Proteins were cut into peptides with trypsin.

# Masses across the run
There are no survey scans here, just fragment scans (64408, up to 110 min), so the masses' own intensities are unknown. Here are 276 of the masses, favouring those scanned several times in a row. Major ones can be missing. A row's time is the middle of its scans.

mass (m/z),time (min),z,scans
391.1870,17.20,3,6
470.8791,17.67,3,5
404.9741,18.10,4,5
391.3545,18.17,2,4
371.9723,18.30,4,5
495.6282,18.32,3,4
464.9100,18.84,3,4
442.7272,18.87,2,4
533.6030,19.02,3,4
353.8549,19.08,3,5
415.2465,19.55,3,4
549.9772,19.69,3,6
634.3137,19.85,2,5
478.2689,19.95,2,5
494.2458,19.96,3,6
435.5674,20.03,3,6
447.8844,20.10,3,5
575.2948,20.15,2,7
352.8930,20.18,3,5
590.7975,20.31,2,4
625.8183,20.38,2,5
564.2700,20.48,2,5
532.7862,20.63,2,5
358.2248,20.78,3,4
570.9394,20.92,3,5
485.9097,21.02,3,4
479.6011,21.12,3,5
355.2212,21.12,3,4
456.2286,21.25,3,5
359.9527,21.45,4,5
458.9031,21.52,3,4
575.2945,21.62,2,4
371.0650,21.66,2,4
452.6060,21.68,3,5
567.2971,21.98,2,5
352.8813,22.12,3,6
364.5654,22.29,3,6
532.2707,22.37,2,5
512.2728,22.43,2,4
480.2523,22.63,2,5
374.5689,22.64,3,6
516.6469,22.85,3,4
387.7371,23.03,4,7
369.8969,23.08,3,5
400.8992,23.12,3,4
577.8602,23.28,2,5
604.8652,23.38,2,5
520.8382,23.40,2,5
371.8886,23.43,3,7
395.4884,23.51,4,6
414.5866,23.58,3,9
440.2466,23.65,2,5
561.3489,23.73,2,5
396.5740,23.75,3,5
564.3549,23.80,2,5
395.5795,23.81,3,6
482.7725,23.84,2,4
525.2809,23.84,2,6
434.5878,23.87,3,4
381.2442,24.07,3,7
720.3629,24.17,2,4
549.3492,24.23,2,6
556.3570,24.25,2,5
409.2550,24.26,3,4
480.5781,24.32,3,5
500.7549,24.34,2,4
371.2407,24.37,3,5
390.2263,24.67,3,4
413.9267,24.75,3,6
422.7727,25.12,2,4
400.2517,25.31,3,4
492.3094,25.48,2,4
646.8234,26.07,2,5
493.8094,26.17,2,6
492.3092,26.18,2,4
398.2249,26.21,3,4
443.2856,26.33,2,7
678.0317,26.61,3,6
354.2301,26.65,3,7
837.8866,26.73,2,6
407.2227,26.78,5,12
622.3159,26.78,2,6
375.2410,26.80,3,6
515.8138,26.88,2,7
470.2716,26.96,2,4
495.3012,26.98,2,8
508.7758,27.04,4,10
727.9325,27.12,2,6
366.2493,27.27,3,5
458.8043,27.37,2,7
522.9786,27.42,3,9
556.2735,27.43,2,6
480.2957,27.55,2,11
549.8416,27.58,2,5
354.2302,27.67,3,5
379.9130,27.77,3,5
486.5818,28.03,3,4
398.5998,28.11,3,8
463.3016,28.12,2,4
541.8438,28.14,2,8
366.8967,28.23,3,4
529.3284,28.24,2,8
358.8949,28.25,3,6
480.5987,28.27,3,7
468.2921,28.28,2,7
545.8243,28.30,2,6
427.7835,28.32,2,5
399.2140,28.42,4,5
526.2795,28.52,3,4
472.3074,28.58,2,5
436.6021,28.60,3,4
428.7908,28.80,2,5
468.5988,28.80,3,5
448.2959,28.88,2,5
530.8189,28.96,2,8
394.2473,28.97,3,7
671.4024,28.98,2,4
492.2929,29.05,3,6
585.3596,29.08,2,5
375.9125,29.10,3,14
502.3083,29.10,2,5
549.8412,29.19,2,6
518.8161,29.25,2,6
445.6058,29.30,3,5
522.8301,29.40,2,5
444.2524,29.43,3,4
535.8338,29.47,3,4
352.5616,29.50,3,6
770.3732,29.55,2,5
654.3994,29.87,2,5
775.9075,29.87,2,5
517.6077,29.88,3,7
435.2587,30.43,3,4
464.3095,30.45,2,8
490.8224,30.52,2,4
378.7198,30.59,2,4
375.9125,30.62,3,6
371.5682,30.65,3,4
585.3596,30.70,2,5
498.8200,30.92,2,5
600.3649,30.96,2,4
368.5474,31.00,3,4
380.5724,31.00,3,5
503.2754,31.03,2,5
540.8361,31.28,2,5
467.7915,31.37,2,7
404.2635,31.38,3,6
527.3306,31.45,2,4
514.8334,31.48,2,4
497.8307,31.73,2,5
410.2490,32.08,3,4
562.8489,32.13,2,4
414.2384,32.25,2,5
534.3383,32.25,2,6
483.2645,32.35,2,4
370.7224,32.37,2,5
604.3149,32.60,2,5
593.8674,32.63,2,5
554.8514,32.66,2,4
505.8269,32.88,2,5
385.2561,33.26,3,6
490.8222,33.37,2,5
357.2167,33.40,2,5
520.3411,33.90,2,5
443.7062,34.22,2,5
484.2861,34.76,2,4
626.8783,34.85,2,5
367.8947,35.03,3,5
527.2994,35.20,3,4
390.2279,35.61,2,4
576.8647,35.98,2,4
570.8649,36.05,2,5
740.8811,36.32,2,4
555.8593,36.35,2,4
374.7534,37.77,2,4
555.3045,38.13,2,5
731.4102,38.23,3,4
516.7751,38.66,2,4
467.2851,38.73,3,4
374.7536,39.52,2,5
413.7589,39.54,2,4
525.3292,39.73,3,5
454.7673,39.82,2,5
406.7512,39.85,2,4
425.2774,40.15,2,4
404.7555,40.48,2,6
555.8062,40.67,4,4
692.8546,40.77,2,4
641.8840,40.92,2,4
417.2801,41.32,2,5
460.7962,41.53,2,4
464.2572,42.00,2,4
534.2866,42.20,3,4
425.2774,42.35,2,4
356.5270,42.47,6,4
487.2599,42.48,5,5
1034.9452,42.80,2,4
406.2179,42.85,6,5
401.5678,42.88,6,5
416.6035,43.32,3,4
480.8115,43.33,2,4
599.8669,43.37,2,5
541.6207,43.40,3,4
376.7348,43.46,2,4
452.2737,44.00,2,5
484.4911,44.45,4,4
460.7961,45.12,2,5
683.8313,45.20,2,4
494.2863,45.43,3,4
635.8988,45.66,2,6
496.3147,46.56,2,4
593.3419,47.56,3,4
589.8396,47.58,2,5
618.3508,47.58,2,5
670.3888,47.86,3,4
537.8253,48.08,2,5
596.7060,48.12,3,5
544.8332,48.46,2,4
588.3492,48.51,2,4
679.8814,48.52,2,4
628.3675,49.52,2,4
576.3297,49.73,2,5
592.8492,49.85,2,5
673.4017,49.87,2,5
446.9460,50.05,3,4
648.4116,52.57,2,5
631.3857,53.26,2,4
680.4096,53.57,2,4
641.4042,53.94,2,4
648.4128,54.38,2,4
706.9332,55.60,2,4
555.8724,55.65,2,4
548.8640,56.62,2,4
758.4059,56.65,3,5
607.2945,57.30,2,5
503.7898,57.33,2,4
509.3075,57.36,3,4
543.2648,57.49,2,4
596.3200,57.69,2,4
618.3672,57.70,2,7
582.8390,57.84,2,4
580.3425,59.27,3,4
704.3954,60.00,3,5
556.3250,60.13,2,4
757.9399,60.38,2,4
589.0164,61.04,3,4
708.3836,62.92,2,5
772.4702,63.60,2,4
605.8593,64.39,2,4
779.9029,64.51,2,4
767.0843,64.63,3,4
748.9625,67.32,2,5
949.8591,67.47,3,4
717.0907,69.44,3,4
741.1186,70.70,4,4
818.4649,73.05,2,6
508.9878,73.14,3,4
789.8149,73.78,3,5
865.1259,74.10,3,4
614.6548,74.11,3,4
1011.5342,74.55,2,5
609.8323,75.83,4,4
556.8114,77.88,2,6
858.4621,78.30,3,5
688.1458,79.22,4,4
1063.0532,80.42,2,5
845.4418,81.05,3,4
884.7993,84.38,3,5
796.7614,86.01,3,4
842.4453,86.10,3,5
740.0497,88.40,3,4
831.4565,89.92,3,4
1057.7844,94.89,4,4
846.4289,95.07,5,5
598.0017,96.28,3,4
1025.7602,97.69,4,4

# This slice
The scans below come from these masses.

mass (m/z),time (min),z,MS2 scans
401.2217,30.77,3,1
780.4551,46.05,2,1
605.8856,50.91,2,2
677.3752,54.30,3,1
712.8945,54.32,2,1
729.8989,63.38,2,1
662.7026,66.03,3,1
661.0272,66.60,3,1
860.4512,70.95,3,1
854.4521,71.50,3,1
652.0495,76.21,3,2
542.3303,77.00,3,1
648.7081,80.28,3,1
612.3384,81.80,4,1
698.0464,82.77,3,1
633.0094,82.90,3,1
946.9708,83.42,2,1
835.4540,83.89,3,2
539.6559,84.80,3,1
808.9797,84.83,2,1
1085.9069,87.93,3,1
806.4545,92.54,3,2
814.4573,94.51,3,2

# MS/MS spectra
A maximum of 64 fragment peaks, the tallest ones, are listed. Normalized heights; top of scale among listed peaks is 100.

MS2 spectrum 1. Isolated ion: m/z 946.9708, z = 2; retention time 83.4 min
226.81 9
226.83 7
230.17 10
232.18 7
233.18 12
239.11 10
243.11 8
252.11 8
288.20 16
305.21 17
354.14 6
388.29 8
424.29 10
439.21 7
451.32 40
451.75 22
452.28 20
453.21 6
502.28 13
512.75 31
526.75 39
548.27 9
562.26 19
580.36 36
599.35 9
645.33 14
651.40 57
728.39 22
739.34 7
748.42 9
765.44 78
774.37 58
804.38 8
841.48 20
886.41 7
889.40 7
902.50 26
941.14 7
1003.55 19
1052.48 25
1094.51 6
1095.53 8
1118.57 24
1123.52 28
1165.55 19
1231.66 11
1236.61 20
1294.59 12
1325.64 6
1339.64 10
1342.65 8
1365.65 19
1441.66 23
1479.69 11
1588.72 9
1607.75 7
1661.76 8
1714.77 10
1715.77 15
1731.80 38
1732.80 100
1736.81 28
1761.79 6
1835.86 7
Best candidate: (tmtpro)-FFELYDENNELR, secure
Peak labels: y6 (774.37), y11 (1441.66), b3 (728.39), b1 (452.28), b4 (841.48), y9 (1165.55), whole tag (305.21), y2 (288.20), y5 (645.33), y10 (1294.59), a1 (424.29), b2 (599.35), b10-NH3 (1588.72), y7 (889.40)

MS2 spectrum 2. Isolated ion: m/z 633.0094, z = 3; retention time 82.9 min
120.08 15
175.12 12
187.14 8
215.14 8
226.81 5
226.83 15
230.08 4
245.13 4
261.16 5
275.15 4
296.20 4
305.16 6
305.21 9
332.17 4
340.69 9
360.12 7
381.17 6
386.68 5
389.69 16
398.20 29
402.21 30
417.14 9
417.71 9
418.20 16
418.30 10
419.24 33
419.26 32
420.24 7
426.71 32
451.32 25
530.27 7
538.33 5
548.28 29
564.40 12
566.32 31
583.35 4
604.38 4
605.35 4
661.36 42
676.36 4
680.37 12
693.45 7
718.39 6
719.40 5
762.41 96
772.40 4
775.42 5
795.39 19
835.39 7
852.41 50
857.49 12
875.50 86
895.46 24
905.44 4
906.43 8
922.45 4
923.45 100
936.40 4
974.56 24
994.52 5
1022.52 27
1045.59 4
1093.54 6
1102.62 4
Best candidate: (tmtpro)-NFNDGAVLTIEPFR, secure
Peak labels: b6 (923.45), y6 (762.41), y7 (875.50), b5 (852.41), y5 (661.36), y3 (419.24), b1 (419.26), b2 (566.32), y3-NH3 (402.21), y4 (548.28), b7 (1022.52), a6 (895.46), y8 (974.56), b4 (795.39), immonium F (120.08), y1 (175.12), y7-H2O (857.49), b3 (680.37), whole tag (305.21), b6-NH3 (906.43), int LT (215.14), int LT-CO (187.14), y4-H2O (530.27), b5-NH3 (835.39), y2-NH3 (305.16), a2 (538.33), a7 (994.52), int PF (245.13), int ND (230.08), y9 (1045.59), b6-H2O (905.44), y10 (1102.62)

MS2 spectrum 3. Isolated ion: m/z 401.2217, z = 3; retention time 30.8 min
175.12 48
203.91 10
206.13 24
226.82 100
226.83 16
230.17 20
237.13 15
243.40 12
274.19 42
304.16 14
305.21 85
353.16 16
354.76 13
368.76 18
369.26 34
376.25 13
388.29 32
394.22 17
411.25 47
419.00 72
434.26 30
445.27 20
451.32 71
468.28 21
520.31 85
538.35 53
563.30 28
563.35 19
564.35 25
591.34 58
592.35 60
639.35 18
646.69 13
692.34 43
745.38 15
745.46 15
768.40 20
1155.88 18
Best candidate: (tmtpro)-Q(deam)EEVHVR, secure
Peak labels: whole tag (305.21), y1 (175.12), y3 (411.25), b3 (692.34), y2 (274.19), b1 (434.26), b2 (563.30), y3++ (206.13), y6 (768.40), y5 (639.35), y3-NH3 (394.22)

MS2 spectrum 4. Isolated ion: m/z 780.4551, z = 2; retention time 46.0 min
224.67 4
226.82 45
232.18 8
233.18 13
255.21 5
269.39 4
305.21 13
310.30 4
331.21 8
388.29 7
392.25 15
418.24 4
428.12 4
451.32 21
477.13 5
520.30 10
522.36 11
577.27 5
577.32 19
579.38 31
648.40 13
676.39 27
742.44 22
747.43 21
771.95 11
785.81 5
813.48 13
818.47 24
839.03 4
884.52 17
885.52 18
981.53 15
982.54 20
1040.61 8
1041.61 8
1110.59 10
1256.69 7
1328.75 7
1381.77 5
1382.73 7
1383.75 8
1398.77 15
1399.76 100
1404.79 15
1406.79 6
Best candidate: (tmtpro)-SQGVAAYGAK(tmtpro), secure
Peak labels: y3 (579.38), b4 (676.39), b6 (818.47), y4 (742.44), y1 (451.32), b5 (747.43), b3 (577.32), y6 isotope (885.52), y6 (884.52), b1 (392.25), b7 (981.53), y5 (813.48), whole tag (305.21), a4 (648.40), y2 (522.36), b2 (520.30), y8 isotope (1041.61), y8 (1040.61)

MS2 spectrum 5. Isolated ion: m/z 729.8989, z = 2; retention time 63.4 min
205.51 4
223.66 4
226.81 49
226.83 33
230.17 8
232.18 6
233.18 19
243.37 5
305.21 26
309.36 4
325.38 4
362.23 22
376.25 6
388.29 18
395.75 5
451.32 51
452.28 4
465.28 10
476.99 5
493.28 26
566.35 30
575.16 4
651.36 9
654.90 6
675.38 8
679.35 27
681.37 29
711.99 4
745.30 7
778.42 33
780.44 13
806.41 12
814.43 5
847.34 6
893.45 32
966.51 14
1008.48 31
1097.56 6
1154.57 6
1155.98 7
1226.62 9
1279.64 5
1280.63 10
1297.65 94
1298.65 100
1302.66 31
Best candidate: (tmtpro)-GMWVDDK(tmtpro), secure
Peak labels: y1 (451.32), b4 (778.42), b5 (893.45), b6 (1008.48), y2 (566.35), y3 (681.37), b3 (679.35), b2 (493.28), whole tag (305.21), b1 (362.23), y5 (966.51), y4 (780.44), a2 (465.28), a3 (651.36), y6 (1097.56)

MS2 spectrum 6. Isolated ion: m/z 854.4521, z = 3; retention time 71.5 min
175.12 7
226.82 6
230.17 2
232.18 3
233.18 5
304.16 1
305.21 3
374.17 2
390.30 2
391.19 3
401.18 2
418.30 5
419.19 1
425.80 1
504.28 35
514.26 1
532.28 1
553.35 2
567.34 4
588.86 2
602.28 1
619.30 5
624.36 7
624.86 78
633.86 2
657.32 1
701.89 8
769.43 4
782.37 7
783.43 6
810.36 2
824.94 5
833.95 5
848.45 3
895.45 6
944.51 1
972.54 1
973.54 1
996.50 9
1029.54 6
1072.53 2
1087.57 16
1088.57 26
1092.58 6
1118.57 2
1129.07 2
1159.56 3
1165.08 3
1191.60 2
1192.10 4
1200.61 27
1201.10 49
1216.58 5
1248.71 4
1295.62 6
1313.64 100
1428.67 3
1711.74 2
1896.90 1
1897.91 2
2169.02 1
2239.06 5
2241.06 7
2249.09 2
Best candidate: (tmtpro)-LK(tmtpro)D(-h2o)GEDPGYTLYDLSER, uncertain / (tmtpro)-LK(tmtpro)DGE(-h2o)DPGYTLYDLSER, outside chance
Peak labels (first sequence): y11 (1313.64), b6++ (624.86), y4 (504.28), y8 (996.50), b8++ (701.89), y1 (175.12), y6 (782.37), b13++ (1029.54), b9++ (783.43), y7 (895.45), y11-H2O (1295.62), b10++ (833.95), b10-H2O++ (824.94), b1 (418.30), y5 (619.30), y10 (1216.58), b5++ (567.34), b6 (1248.71), y9 (1159.56), parent-H2O+++ (848.45), y12 (1428.67), y3 (391.19), whole tag (305.21), y16++ (1072.53), y15 (1711.74), a1 (390.30), y3-NH3 (374.17), y5-NH3 (602.28), int PGYT (419.19), y2 (304.16), y11++ (657.32), b2++ (425.80), int PGYTL (532.28)

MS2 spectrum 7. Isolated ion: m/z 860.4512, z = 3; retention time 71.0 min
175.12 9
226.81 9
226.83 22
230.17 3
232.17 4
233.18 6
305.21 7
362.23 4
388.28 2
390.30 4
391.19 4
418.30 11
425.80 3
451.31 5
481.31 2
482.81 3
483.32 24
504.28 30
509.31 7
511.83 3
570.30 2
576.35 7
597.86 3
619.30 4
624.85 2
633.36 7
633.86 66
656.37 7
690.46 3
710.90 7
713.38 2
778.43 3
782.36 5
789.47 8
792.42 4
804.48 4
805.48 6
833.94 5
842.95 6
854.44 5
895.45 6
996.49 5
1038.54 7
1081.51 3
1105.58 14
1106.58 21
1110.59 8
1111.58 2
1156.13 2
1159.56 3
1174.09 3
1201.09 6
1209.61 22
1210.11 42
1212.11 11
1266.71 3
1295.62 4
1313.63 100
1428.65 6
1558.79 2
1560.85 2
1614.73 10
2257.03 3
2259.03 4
Best candidate: (tmtpro)-LK(tmtpro)DGEDPGYTLYDLSER, secure
Peak labels: y11 (1313.63), b6++ (633.86), y4 (504.28), b3++ (483.32), b1 (418.30), y14 (1614.73), y1 (175.12), b5++ (576.35), b8++ (710.90), b13++ (1038.54), whole tag (305.21), y7 (895.45), y12 (1428.65), b10++ (842.95), y8 (996.49), b10-H2O++ (833.94), parent-H2O+++ (854.44), y6 (782.36), y5 (619.30), b9++ (792.42), a1 (390.30), y3 (391.19), y11-H2O (1295.62), b6 (1266.71), y16++ (1081.51), b2++ (425.80), y9 (1159.56), b4++ (511.83), b6-H2O++ (624.85)

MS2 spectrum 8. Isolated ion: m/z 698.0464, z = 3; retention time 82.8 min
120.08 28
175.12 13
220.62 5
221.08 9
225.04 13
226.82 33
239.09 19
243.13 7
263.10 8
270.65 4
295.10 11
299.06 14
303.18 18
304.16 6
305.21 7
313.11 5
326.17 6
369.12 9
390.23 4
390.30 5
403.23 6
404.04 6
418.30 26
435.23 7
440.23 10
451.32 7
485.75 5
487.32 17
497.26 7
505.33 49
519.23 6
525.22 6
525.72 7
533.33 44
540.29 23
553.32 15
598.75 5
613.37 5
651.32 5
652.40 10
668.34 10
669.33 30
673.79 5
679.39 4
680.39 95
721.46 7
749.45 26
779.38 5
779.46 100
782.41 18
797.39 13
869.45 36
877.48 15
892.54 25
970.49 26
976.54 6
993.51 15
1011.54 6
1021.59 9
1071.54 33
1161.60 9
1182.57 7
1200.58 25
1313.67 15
Best candidate: (tmtpro)-IDFVLETTSIEHVER, secure
Peak labels: b4 (779.46), b3 (680.39), a2 (505.33), b2 (533.33), y7 (869.45), y9 (1071.54), y5 (669.33), immonium F (120.08), y8 (970.49), b1 (418.30), y10 (1200.58), b5 (892.54), y4 (540.29), y6 (782.41), y11 (1313.67), y1 (175.12), a3 (652.40), b6 (1021.59), int DF (263.10), y10-H2O (1182.57), int LE (243.13), y7++ (435.23), whole tag (305.21), y3 (403.23), y2 (304.16), y8++ (485.75), y5-H2O (651.32), a1 (390.30), y4++ (270.65)

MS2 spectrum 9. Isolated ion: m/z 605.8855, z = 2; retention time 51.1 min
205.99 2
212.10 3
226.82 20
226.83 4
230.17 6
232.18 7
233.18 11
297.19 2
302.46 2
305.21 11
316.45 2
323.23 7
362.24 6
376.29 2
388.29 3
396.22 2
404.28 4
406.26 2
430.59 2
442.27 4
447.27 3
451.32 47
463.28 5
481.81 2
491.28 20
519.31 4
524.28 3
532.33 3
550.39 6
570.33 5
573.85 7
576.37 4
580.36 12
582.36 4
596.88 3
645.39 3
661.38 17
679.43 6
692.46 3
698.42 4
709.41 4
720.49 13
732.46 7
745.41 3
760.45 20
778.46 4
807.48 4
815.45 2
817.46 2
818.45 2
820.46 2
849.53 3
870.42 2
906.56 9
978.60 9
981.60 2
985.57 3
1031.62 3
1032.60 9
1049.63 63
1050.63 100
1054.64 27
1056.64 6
Best candidate: no peptide assigned

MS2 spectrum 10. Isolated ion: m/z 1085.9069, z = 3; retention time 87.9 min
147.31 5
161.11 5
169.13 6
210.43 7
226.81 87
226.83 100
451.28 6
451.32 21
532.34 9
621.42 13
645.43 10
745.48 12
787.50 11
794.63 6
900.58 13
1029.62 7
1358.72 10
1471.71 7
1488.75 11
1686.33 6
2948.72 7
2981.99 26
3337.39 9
Best candidate: (tmtpro)-NLIAALEDNDDPIISPAGSC(cam)TYAVK(tmtpro), probable
Peak labels: y1 (451.32), y3 (621.42), b6 (900.58), b5 (787.50), b11 (1488.75), b3 (645.43), b2 (532.34), b11-NH3 (1471.71), b7 (1029.62)

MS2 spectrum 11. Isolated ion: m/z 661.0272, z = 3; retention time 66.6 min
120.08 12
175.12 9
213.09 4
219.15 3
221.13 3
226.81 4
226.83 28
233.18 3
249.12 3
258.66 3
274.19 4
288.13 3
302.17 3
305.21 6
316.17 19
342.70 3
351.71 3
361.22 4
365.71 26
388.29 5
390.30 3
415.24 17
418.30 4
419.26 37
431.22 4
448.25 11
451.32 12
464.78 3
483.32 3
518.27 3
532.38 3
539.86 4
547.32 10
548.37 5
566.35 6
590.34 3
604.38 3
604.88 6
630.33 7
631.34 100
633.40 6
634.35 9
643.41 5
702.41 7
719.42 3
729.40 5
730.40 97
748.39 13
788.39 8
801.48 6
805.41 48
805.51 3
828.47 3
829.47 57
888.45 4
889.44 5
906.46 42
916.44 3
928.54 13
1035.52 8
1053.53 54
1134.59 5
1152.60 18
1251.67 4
Best candidate: (tmtpro)-NPDVVVFTGNSVSSVR, secure
Peak labels: b3 (631.34), b4 (730.40), b5 (829.47), y10 (1053.53), y8 (805.41), y9 (906.46), b1 (419.26), y11 (1152.60), b6 (928.54), y7 (748.39), immonium F (120.08), y4 (448.25), y5 (547.32), y1 (175.12), y6 (634.35), y10-H2O (1035.52), y8-NH3 (788.39), a4 (702.41), whole tag (305.21), a5 (801.48), y11-H2O (1134.59), y9-NH3 (889.44), y12 (1251.67), y3 (361.22), y9-H2O (888.45), y4-NH3 (431.22), int PD (213.09), y2 (274.19), int FT (249.12), y10-H2O++ (518.27), int FT-CO (221.13)

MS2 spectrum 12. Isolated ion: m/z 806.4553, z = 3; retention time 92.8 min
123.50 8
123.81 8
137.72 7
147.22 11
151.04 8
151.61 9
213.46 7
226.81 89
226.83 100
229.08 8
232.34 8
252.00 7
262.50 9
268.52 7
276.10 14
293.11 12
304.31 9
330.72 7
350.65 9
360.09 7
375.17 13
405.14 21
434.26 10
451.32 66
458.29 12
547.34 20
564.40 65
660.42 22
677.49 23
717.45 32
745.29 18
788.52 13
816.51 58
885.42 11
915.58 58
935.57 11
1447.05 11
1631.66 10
Best candidate: (tmtpro)-ELLGVVM(ox)QEYEEIIK(tmtpro), secure
Peak labels: y1 (451.32), y2 (564.40), b6 (915.58), b5 (816.51), b4 (717.45), y3 (677.49), b3 (660.42), int M(ox)QE (405.14), b2 (547.34), int M(ox)Q (276.10), y4-H2O (788.52), int VM(ox)Q (375.17), int EY (293.11), y5 (935.57), b1 (434.26)

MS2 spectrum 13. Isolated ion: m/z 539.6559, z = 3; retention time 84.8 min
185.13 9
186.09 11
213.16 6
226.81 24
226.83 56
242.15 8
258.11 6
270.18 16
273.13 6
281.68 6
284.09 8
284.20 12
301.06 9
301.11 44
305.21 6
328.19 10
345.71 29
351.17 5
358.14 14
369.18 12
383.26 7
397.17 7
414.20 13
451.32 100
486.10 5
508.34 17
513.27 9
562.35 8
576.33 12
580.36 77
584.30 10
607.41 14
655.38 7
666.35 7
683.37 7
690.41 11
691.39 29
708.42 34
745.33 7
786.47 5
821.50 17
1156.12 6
Best candidate: ANDIVVALLQEK(tmtpro), secure
Peak labels: y1 (451.32), y2 (580.36), b3 (301.11), y3 (708.42), y3-NH3 (691.39), y3-H2O++ (345.71), y4 (821.50), int VVA (270.18), b4 (414.20), int VAL (284.20), b2 (186.09), y3-H2O (690.41), int DIV (328.19), int AL (185.13), b5 (513.27), int LQ (242.15), b3-NH3 (284.09), y2-H2O (562.35), b4-NH3 (397.17), int IVVA (383.26), b7 (683.37), a7 (655.38), b7-NH3 (666.35), int QE (258.11), int IV (213.16), whole tag (305.21), y2-H2O++ (281.68)

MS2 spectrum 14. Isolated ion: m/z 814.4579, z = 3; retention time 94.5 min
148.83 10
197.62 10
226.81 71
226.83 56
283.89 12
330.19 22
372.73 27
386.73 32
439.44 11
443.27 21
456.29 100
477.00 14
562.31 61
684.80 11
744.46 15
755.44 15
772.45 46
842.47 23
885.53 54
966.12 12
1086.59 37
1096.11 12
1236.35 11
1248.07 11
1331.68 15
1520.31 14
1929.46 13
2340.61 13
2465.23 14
Best candidate: (tmtpro)-EQPILLLDEPFSALDPALR, probable
Peak labels: y4 (456.29), b2 (562.31), b5 (885.53), b4 (772.45), y10 (1086.59), y8 (842.47), a4 (744.46), y7 (755.44)

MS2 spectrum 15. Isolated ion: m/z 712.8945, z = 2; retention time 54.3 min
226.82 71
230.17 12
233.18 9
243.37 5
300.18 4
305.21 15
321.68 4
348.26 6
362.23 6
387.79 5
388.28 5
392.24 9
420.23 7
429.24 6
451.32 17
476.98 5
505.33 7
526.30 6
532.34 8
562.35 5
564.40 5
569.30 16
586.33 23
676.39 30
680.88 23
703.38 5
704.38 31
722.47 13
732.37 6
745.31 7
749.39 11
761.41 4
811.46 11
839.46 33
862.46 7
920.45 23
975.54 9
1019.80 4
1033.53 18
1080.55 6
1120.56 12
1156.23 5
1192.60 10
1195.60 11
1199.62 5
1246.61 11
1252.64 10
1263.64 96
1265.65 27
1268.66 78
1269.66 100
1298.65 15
Best candidate: (tmtpro)-SLGNYPGSLGR, secure
Peak labels: b5 (839.46), parent-NH3++ (704.38), b4 (676.39), y9 (920.45), y6 (586.33), y10 (1033.53), y6-NH3 (569.30), whole tag (305.21), y7 (749.39), a5 (811.46), b1 (392.24), b2 (505.33), b8 (1080.55), y7-NH3 (732.37), b3 (562.35)
Likely also present: (tmtpro)-GGLGDGTLK(tmtpro)/2 at m/z 713.43, with y1 (451.32), b3 (532.34), y2 (564.40), y4 (722.47), b6 (761.41), b8 (975.54)

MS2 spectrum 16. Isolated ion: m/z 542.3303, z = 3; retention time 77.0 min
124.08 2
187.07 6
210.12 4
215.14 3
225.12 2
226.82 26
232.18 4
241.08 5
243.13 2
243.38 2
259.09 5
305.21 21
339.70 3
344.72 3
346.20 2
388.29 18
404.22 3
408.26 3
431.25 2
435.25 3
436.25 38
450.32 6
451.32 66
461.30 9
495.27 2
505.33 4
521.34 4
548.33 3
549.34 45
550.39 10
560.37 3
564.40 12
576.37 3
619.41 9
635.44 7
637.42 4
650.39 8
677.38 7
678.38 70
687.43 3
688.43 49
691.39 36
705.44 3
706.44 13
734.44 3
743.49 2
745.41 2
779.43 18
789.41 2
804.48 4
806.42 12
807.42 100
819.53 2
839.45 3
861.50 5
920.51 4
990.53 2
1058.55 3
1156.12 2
Best candidate: (tmtpro)-SLADIGEALK(tmtpro), secure
Peak labels: y1 (451.32), b4 (691.39), whole tag (305.21), y2 (564.40), y3 (635.44), b6 (861.50), b5 (804.48), b2 (505.33), b3 (576.37), b7 (990.53)

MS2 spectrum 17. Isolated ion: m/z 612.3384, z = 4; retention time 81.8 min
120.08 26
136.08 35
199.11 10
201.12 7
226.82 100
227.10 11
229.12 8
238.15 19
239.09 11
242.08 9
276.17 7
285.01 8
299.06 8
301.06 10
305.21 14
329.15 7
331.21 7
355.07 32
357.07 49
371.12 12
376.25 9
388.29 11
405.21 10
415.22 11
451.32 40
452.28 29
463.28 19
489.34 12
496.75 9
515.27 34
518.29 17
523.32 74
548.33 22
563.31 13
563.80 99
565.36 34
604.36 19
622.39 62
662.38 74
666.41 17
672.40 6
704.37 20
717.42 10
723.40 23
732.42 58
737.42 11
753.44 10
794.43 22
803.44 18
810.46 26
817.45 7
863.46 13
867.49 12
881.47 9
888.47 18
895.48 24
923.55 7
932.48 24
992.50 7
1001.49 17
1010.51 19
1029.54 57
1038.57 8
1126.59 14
Best candidate: (tmtpro)-FAVN(deam)GSEVSVIDLGSTNK(tmtpro), secure
Peak labels: b2 (523.32), b3 (622.39), y1 (451.32), y2 (565.36), b1 (452.28), y5 (810.46), immonium F (120.08), b5 (794.43), y2-NH3 (548.33), b7 (1010.51), y3 (666.41), whole tag (305.21), b6-H2O (863.46), int EVSV (415.22), b4 (737.42), y4 (753.44), b6 (881.47), y7 (1038.57), b7-H2O (992.50), y6 (923.55)

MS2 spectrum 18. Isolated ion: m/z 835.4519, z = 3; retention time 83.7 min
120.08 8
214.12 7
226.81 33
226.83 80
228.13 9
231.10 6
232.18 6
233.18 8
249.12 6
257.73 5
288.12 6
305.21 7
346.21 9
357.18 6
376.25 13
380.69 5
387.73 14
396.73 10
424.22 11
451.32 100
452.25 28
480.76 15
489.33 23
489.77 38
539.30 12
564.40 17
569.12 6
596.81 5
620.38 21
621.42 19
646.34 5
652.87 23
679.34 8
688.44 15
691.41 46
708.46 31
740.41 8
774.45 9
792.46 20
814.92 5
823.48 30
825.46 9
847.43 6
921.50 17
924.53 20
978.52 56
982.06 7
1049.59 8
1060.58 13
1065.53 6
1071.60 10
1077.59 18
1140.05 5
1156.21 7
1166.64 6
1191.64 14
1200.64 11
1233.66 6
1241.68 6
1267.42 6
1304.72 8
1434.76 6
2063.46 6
Best candidate: (tmtpro)-ALMATEGVNIEFTDSGIK(tmtpro), probable
Peak labels: y1 (451.32), b7 (978.52), b4 (691.41), y4 (708.46), y5 (823.48), b2 (489.33), b3 (620.38), b5 (792.46), y6 (924.53), y3 (621.42), b8 (1077.59), y2 (564.40), b6 (921.50), b9 (1191.64), b1 (376.25), y8 (1200.64), y7 (1071.60), b5-H2O (774.45), int NI (228.13), b10 (1304.72), a8 (1049.59), immonium F (120.08), int VN (214.12), whole tag (305.21), int FT (249.12), int TEG (288.12), int TE (231.10), int NIE (357.18)

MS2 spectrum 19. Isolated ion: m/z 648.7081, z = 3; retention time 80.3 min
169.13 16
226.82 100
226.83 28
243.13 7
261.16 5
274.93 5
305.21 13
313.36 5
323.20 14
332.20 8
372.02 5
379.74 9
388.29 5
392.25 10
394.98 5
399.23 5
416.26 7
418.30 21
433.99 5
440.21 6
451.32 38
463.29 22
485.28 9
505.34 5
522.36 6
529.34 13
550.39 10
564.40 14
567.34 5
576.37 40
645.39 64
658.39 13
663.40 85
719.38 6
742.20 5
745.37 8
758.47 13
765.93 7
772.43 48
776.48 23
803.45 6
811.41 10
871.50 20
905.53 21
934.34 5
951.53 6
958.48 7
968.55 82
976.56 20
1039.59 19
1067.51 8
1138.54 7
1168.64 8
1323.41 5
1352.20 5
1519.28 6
Best candidate: (tmtpro)-SALSLEAPVNELQLR, secure
Peak labels: b4 (663.40), y8 (968.55), b4-H2O (645.39), y6 (772.43), b3 (576.37), b5 (776.48), b2 (463.29), b6 (905.53), b7 (976.56), y7 (871.50), y9 (1039.59), y5 (658.39), y4 (529.34), b5-H2O (758.47), whole tag (305.21), b1 (392.25), y10 (1168.64), int LE (243.13), y3 (416.26), y8-NH3 (951.53), int PVNE (440.21), y3-NH3 (399.23)

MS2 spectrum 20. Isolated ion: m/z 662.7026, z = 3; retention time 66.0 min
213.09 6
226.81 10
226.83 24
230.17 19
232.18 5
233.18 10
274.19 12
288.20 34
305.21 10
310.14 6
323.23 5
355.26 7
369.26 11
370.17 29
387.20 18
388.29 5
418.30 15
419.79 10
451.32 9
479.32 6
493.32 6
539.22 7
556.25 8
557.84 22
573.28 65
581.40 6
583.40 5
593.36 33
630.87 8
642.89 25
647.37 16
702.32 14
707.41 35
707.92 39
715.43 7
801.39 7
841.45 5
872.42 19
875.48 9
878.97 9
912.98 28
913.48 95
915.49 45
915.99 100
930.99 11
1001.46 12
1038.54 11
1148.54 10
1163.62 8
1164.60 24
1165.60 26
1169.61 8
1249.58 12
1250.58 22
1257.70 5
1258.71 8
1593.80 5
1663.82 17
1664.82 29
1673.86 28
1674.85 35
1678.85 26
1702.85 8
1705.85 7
Best candidate: (tmtpro)-K(tmtpro)TFEAVEWPDR, secure
Peak labels: y4 (573.28), b7++ isotope (707.92), b7++ (707.41), b5++ (593.36), y3-NH3 (370.17), b6++ (642.89), b4++ (557.84), y7 (872.42), y3 (387.20), y5 (702.32), y10 (1249.58), y8 (1001.46), b1++ (369.26), y9 (1148.54), whole tag (305.21), b2++ (419.79), y4-NH3 (556.25), y6 (801.39), b3++ (493.32)

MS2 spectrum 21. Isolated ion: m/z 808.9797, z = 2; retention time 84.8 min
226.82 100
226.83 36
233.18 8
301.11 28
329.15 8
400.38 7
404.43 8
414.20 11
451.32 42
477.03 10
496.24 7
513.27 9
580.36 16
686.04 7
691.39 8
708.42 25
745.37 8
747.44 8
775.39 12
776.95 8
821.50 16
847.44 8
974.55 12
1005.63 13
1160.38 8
Same neutral mass as scan 13, at another charge and at about the same time. Shared peaks include scan 13's b3, b4, b5, y1, y2, y3 and y4.
Best candidate: ANDIVVALLQEK(tmtpro), secure
Peak labels: y1 (451.32), b3 (301.11), y3 (708.42), y4 (821.50), y2 (580.36), y6 (1005.63), b4 (414.20), b5 (513.27), b5-NH3 (496.24)

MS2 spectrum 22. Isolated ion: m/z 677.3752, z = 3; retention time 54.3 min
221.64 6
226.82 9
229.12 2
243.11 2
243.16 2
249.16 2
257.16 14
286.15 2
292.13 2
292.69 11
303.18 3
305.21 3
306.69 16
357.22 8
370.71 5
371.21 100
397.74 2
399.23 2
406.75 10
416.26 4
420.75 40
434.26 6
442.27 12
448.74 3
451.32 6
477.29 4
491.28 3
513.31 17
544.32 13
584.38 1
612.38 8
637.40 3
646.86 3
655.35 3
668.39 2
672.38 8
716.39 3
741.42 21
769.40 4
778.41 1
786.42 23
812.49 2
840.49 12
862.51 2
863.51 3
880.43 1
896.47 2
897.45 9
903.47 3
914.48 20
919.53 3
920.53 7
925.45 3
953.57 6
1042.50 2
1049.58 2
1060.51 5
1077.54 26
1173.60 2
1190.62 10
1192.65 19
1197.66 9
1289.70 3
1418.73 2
Best candidate: (tmtpro)-HAVEVLYQNQGALQR, secure
Peak labels: b4++ (371.21), b5++ (420.75), y9 (1077.54), y7 (786.42), b4 (741.42), y8 (914.48), b2 (513.31), b3++ (306.69), b2++ (257.16), y5 (544.32), b1 (442.27), b5 (840.49), y10 (1190.62), y8-NH3 (897.45), b3 (612.38), y6 (672.38), b6 (953.57), b1++ (221.64), y9-NH3 (1060.51), b6++ (477.29), y3 (416.26), y7-NH3 (769.40), y2 (303.18), y11 (1289.70), y6-NH3 (655.35), whole tag (305.21), int YQ (292.13), y2-NH3 (286.15), a5 (812.49), int VE (229.12), y10-NH3 (1173.60), int QN (243.11), y12 (1418.73), y3-NH3 (399.23), a3 (584.38)

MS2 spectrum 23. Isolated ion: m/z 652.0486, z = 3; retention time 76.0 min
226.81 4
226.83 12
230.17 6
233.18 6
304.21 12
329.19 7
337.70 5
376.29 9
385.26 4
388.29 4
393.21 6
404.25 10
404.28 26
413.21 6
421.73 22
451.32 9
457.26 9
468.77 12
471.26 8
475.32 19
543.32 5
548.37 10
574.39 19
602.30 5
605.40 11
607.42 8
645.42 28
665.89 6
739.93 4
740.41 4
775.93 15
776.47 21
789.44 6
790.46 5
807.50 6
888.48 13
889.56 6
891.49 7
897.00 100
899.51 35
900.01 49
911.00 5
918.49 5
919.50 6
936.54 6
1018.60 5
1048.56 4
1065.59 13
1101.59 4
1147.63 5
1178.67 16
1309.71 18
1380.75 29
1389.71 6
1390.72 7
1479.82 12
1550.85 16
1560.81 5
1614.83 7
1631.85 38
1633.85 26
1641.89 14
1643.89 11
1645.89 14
Best candidate: (tmtpro)-VAVAMIEEAEK(tmtpro)R, secure
Peak labels: y9 (1380.75), b4 (645.42), b1 (404.28), b5 (776.47), b2 (475.32), b3 (574.39), y8 (1309.71), y7 (1178.67), y11 (1550.85), y11++ (775.93), y6 (1065.59), y5++ (468.77), y2++ (304.21), y10 (1479.82), y4++ (404.25), a1 (376.29), y2 (607.42), y4 (807.50), y5 (936.54), b8 (1147.63), y10++ (740.41), y6-NH3 (1048.56)

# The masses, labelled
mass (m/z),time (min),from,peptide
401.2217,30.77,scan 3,(tmtpro)-Q(deam)EEVHVR
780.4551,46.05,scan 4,(tmtpro)-SQGVAAYGAK(tmtpro)
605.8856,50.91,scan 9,not assigned
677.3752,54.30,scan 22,(tmtpro)-HAVEVLYQNQGALQR
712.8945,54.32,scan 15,(tmtpro)-SLGNYPGSLGR
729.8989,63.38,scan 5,(tmtpro)-GMWVDDK(tmtpro)
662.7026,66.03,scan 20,(tmtpro)-K(tmtpro)TFEAVEWPDR
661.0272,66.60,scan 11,(tmtpro)-NPDVVVFTGNSVSSVR
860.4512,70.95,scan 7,(tmtpro)-LK(tmtpro)DGEDPGYTLYDLSER
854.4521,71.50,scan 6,(tmtpro)-LK(tmtpro)D(-h2o)GEDPGYTLYDLSER (site uncertain)
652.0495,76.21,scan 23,(tmtpro)-VAVAMIEEAEK(tmtpro)R
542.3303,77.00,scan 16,(tmtpro)-SLADIGEALK(tmtpro)
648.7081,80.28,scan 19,(tmtpro)-SALSLEAPVNELQLR
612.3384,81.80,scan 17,(tmtpro)-FAVN(deam)GSEVSVIDLGSTNK(tmtpro)
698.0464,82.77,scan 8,(tmtpro)-IDFVLETTSIEHVER
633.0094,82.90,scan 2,(tmtpro)-NFNDGAVLTIEPFR
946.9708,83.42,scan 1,(tmtpro)-FFELYDENNELR
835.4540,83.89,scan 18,(tmtpro)-ALMATEGVNIEFTDSGIK(tmtpro)
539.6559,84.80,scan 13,ANDIVVALLQEK(tmtpro)
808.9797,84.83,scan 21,ANDIVVALLQEK(tmtpro)
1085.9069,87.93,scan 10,(tmtpro)-NLIAALEDNDDPIISPAGSC(cam)TYAVK(tmtpro)
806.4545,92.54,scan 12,(tmtpro)-ELLGVVM(ox)QEYEEIIK(tmtpro)
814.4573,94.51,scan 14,(tmtpro)-EQPILLLDEPFSALDPALR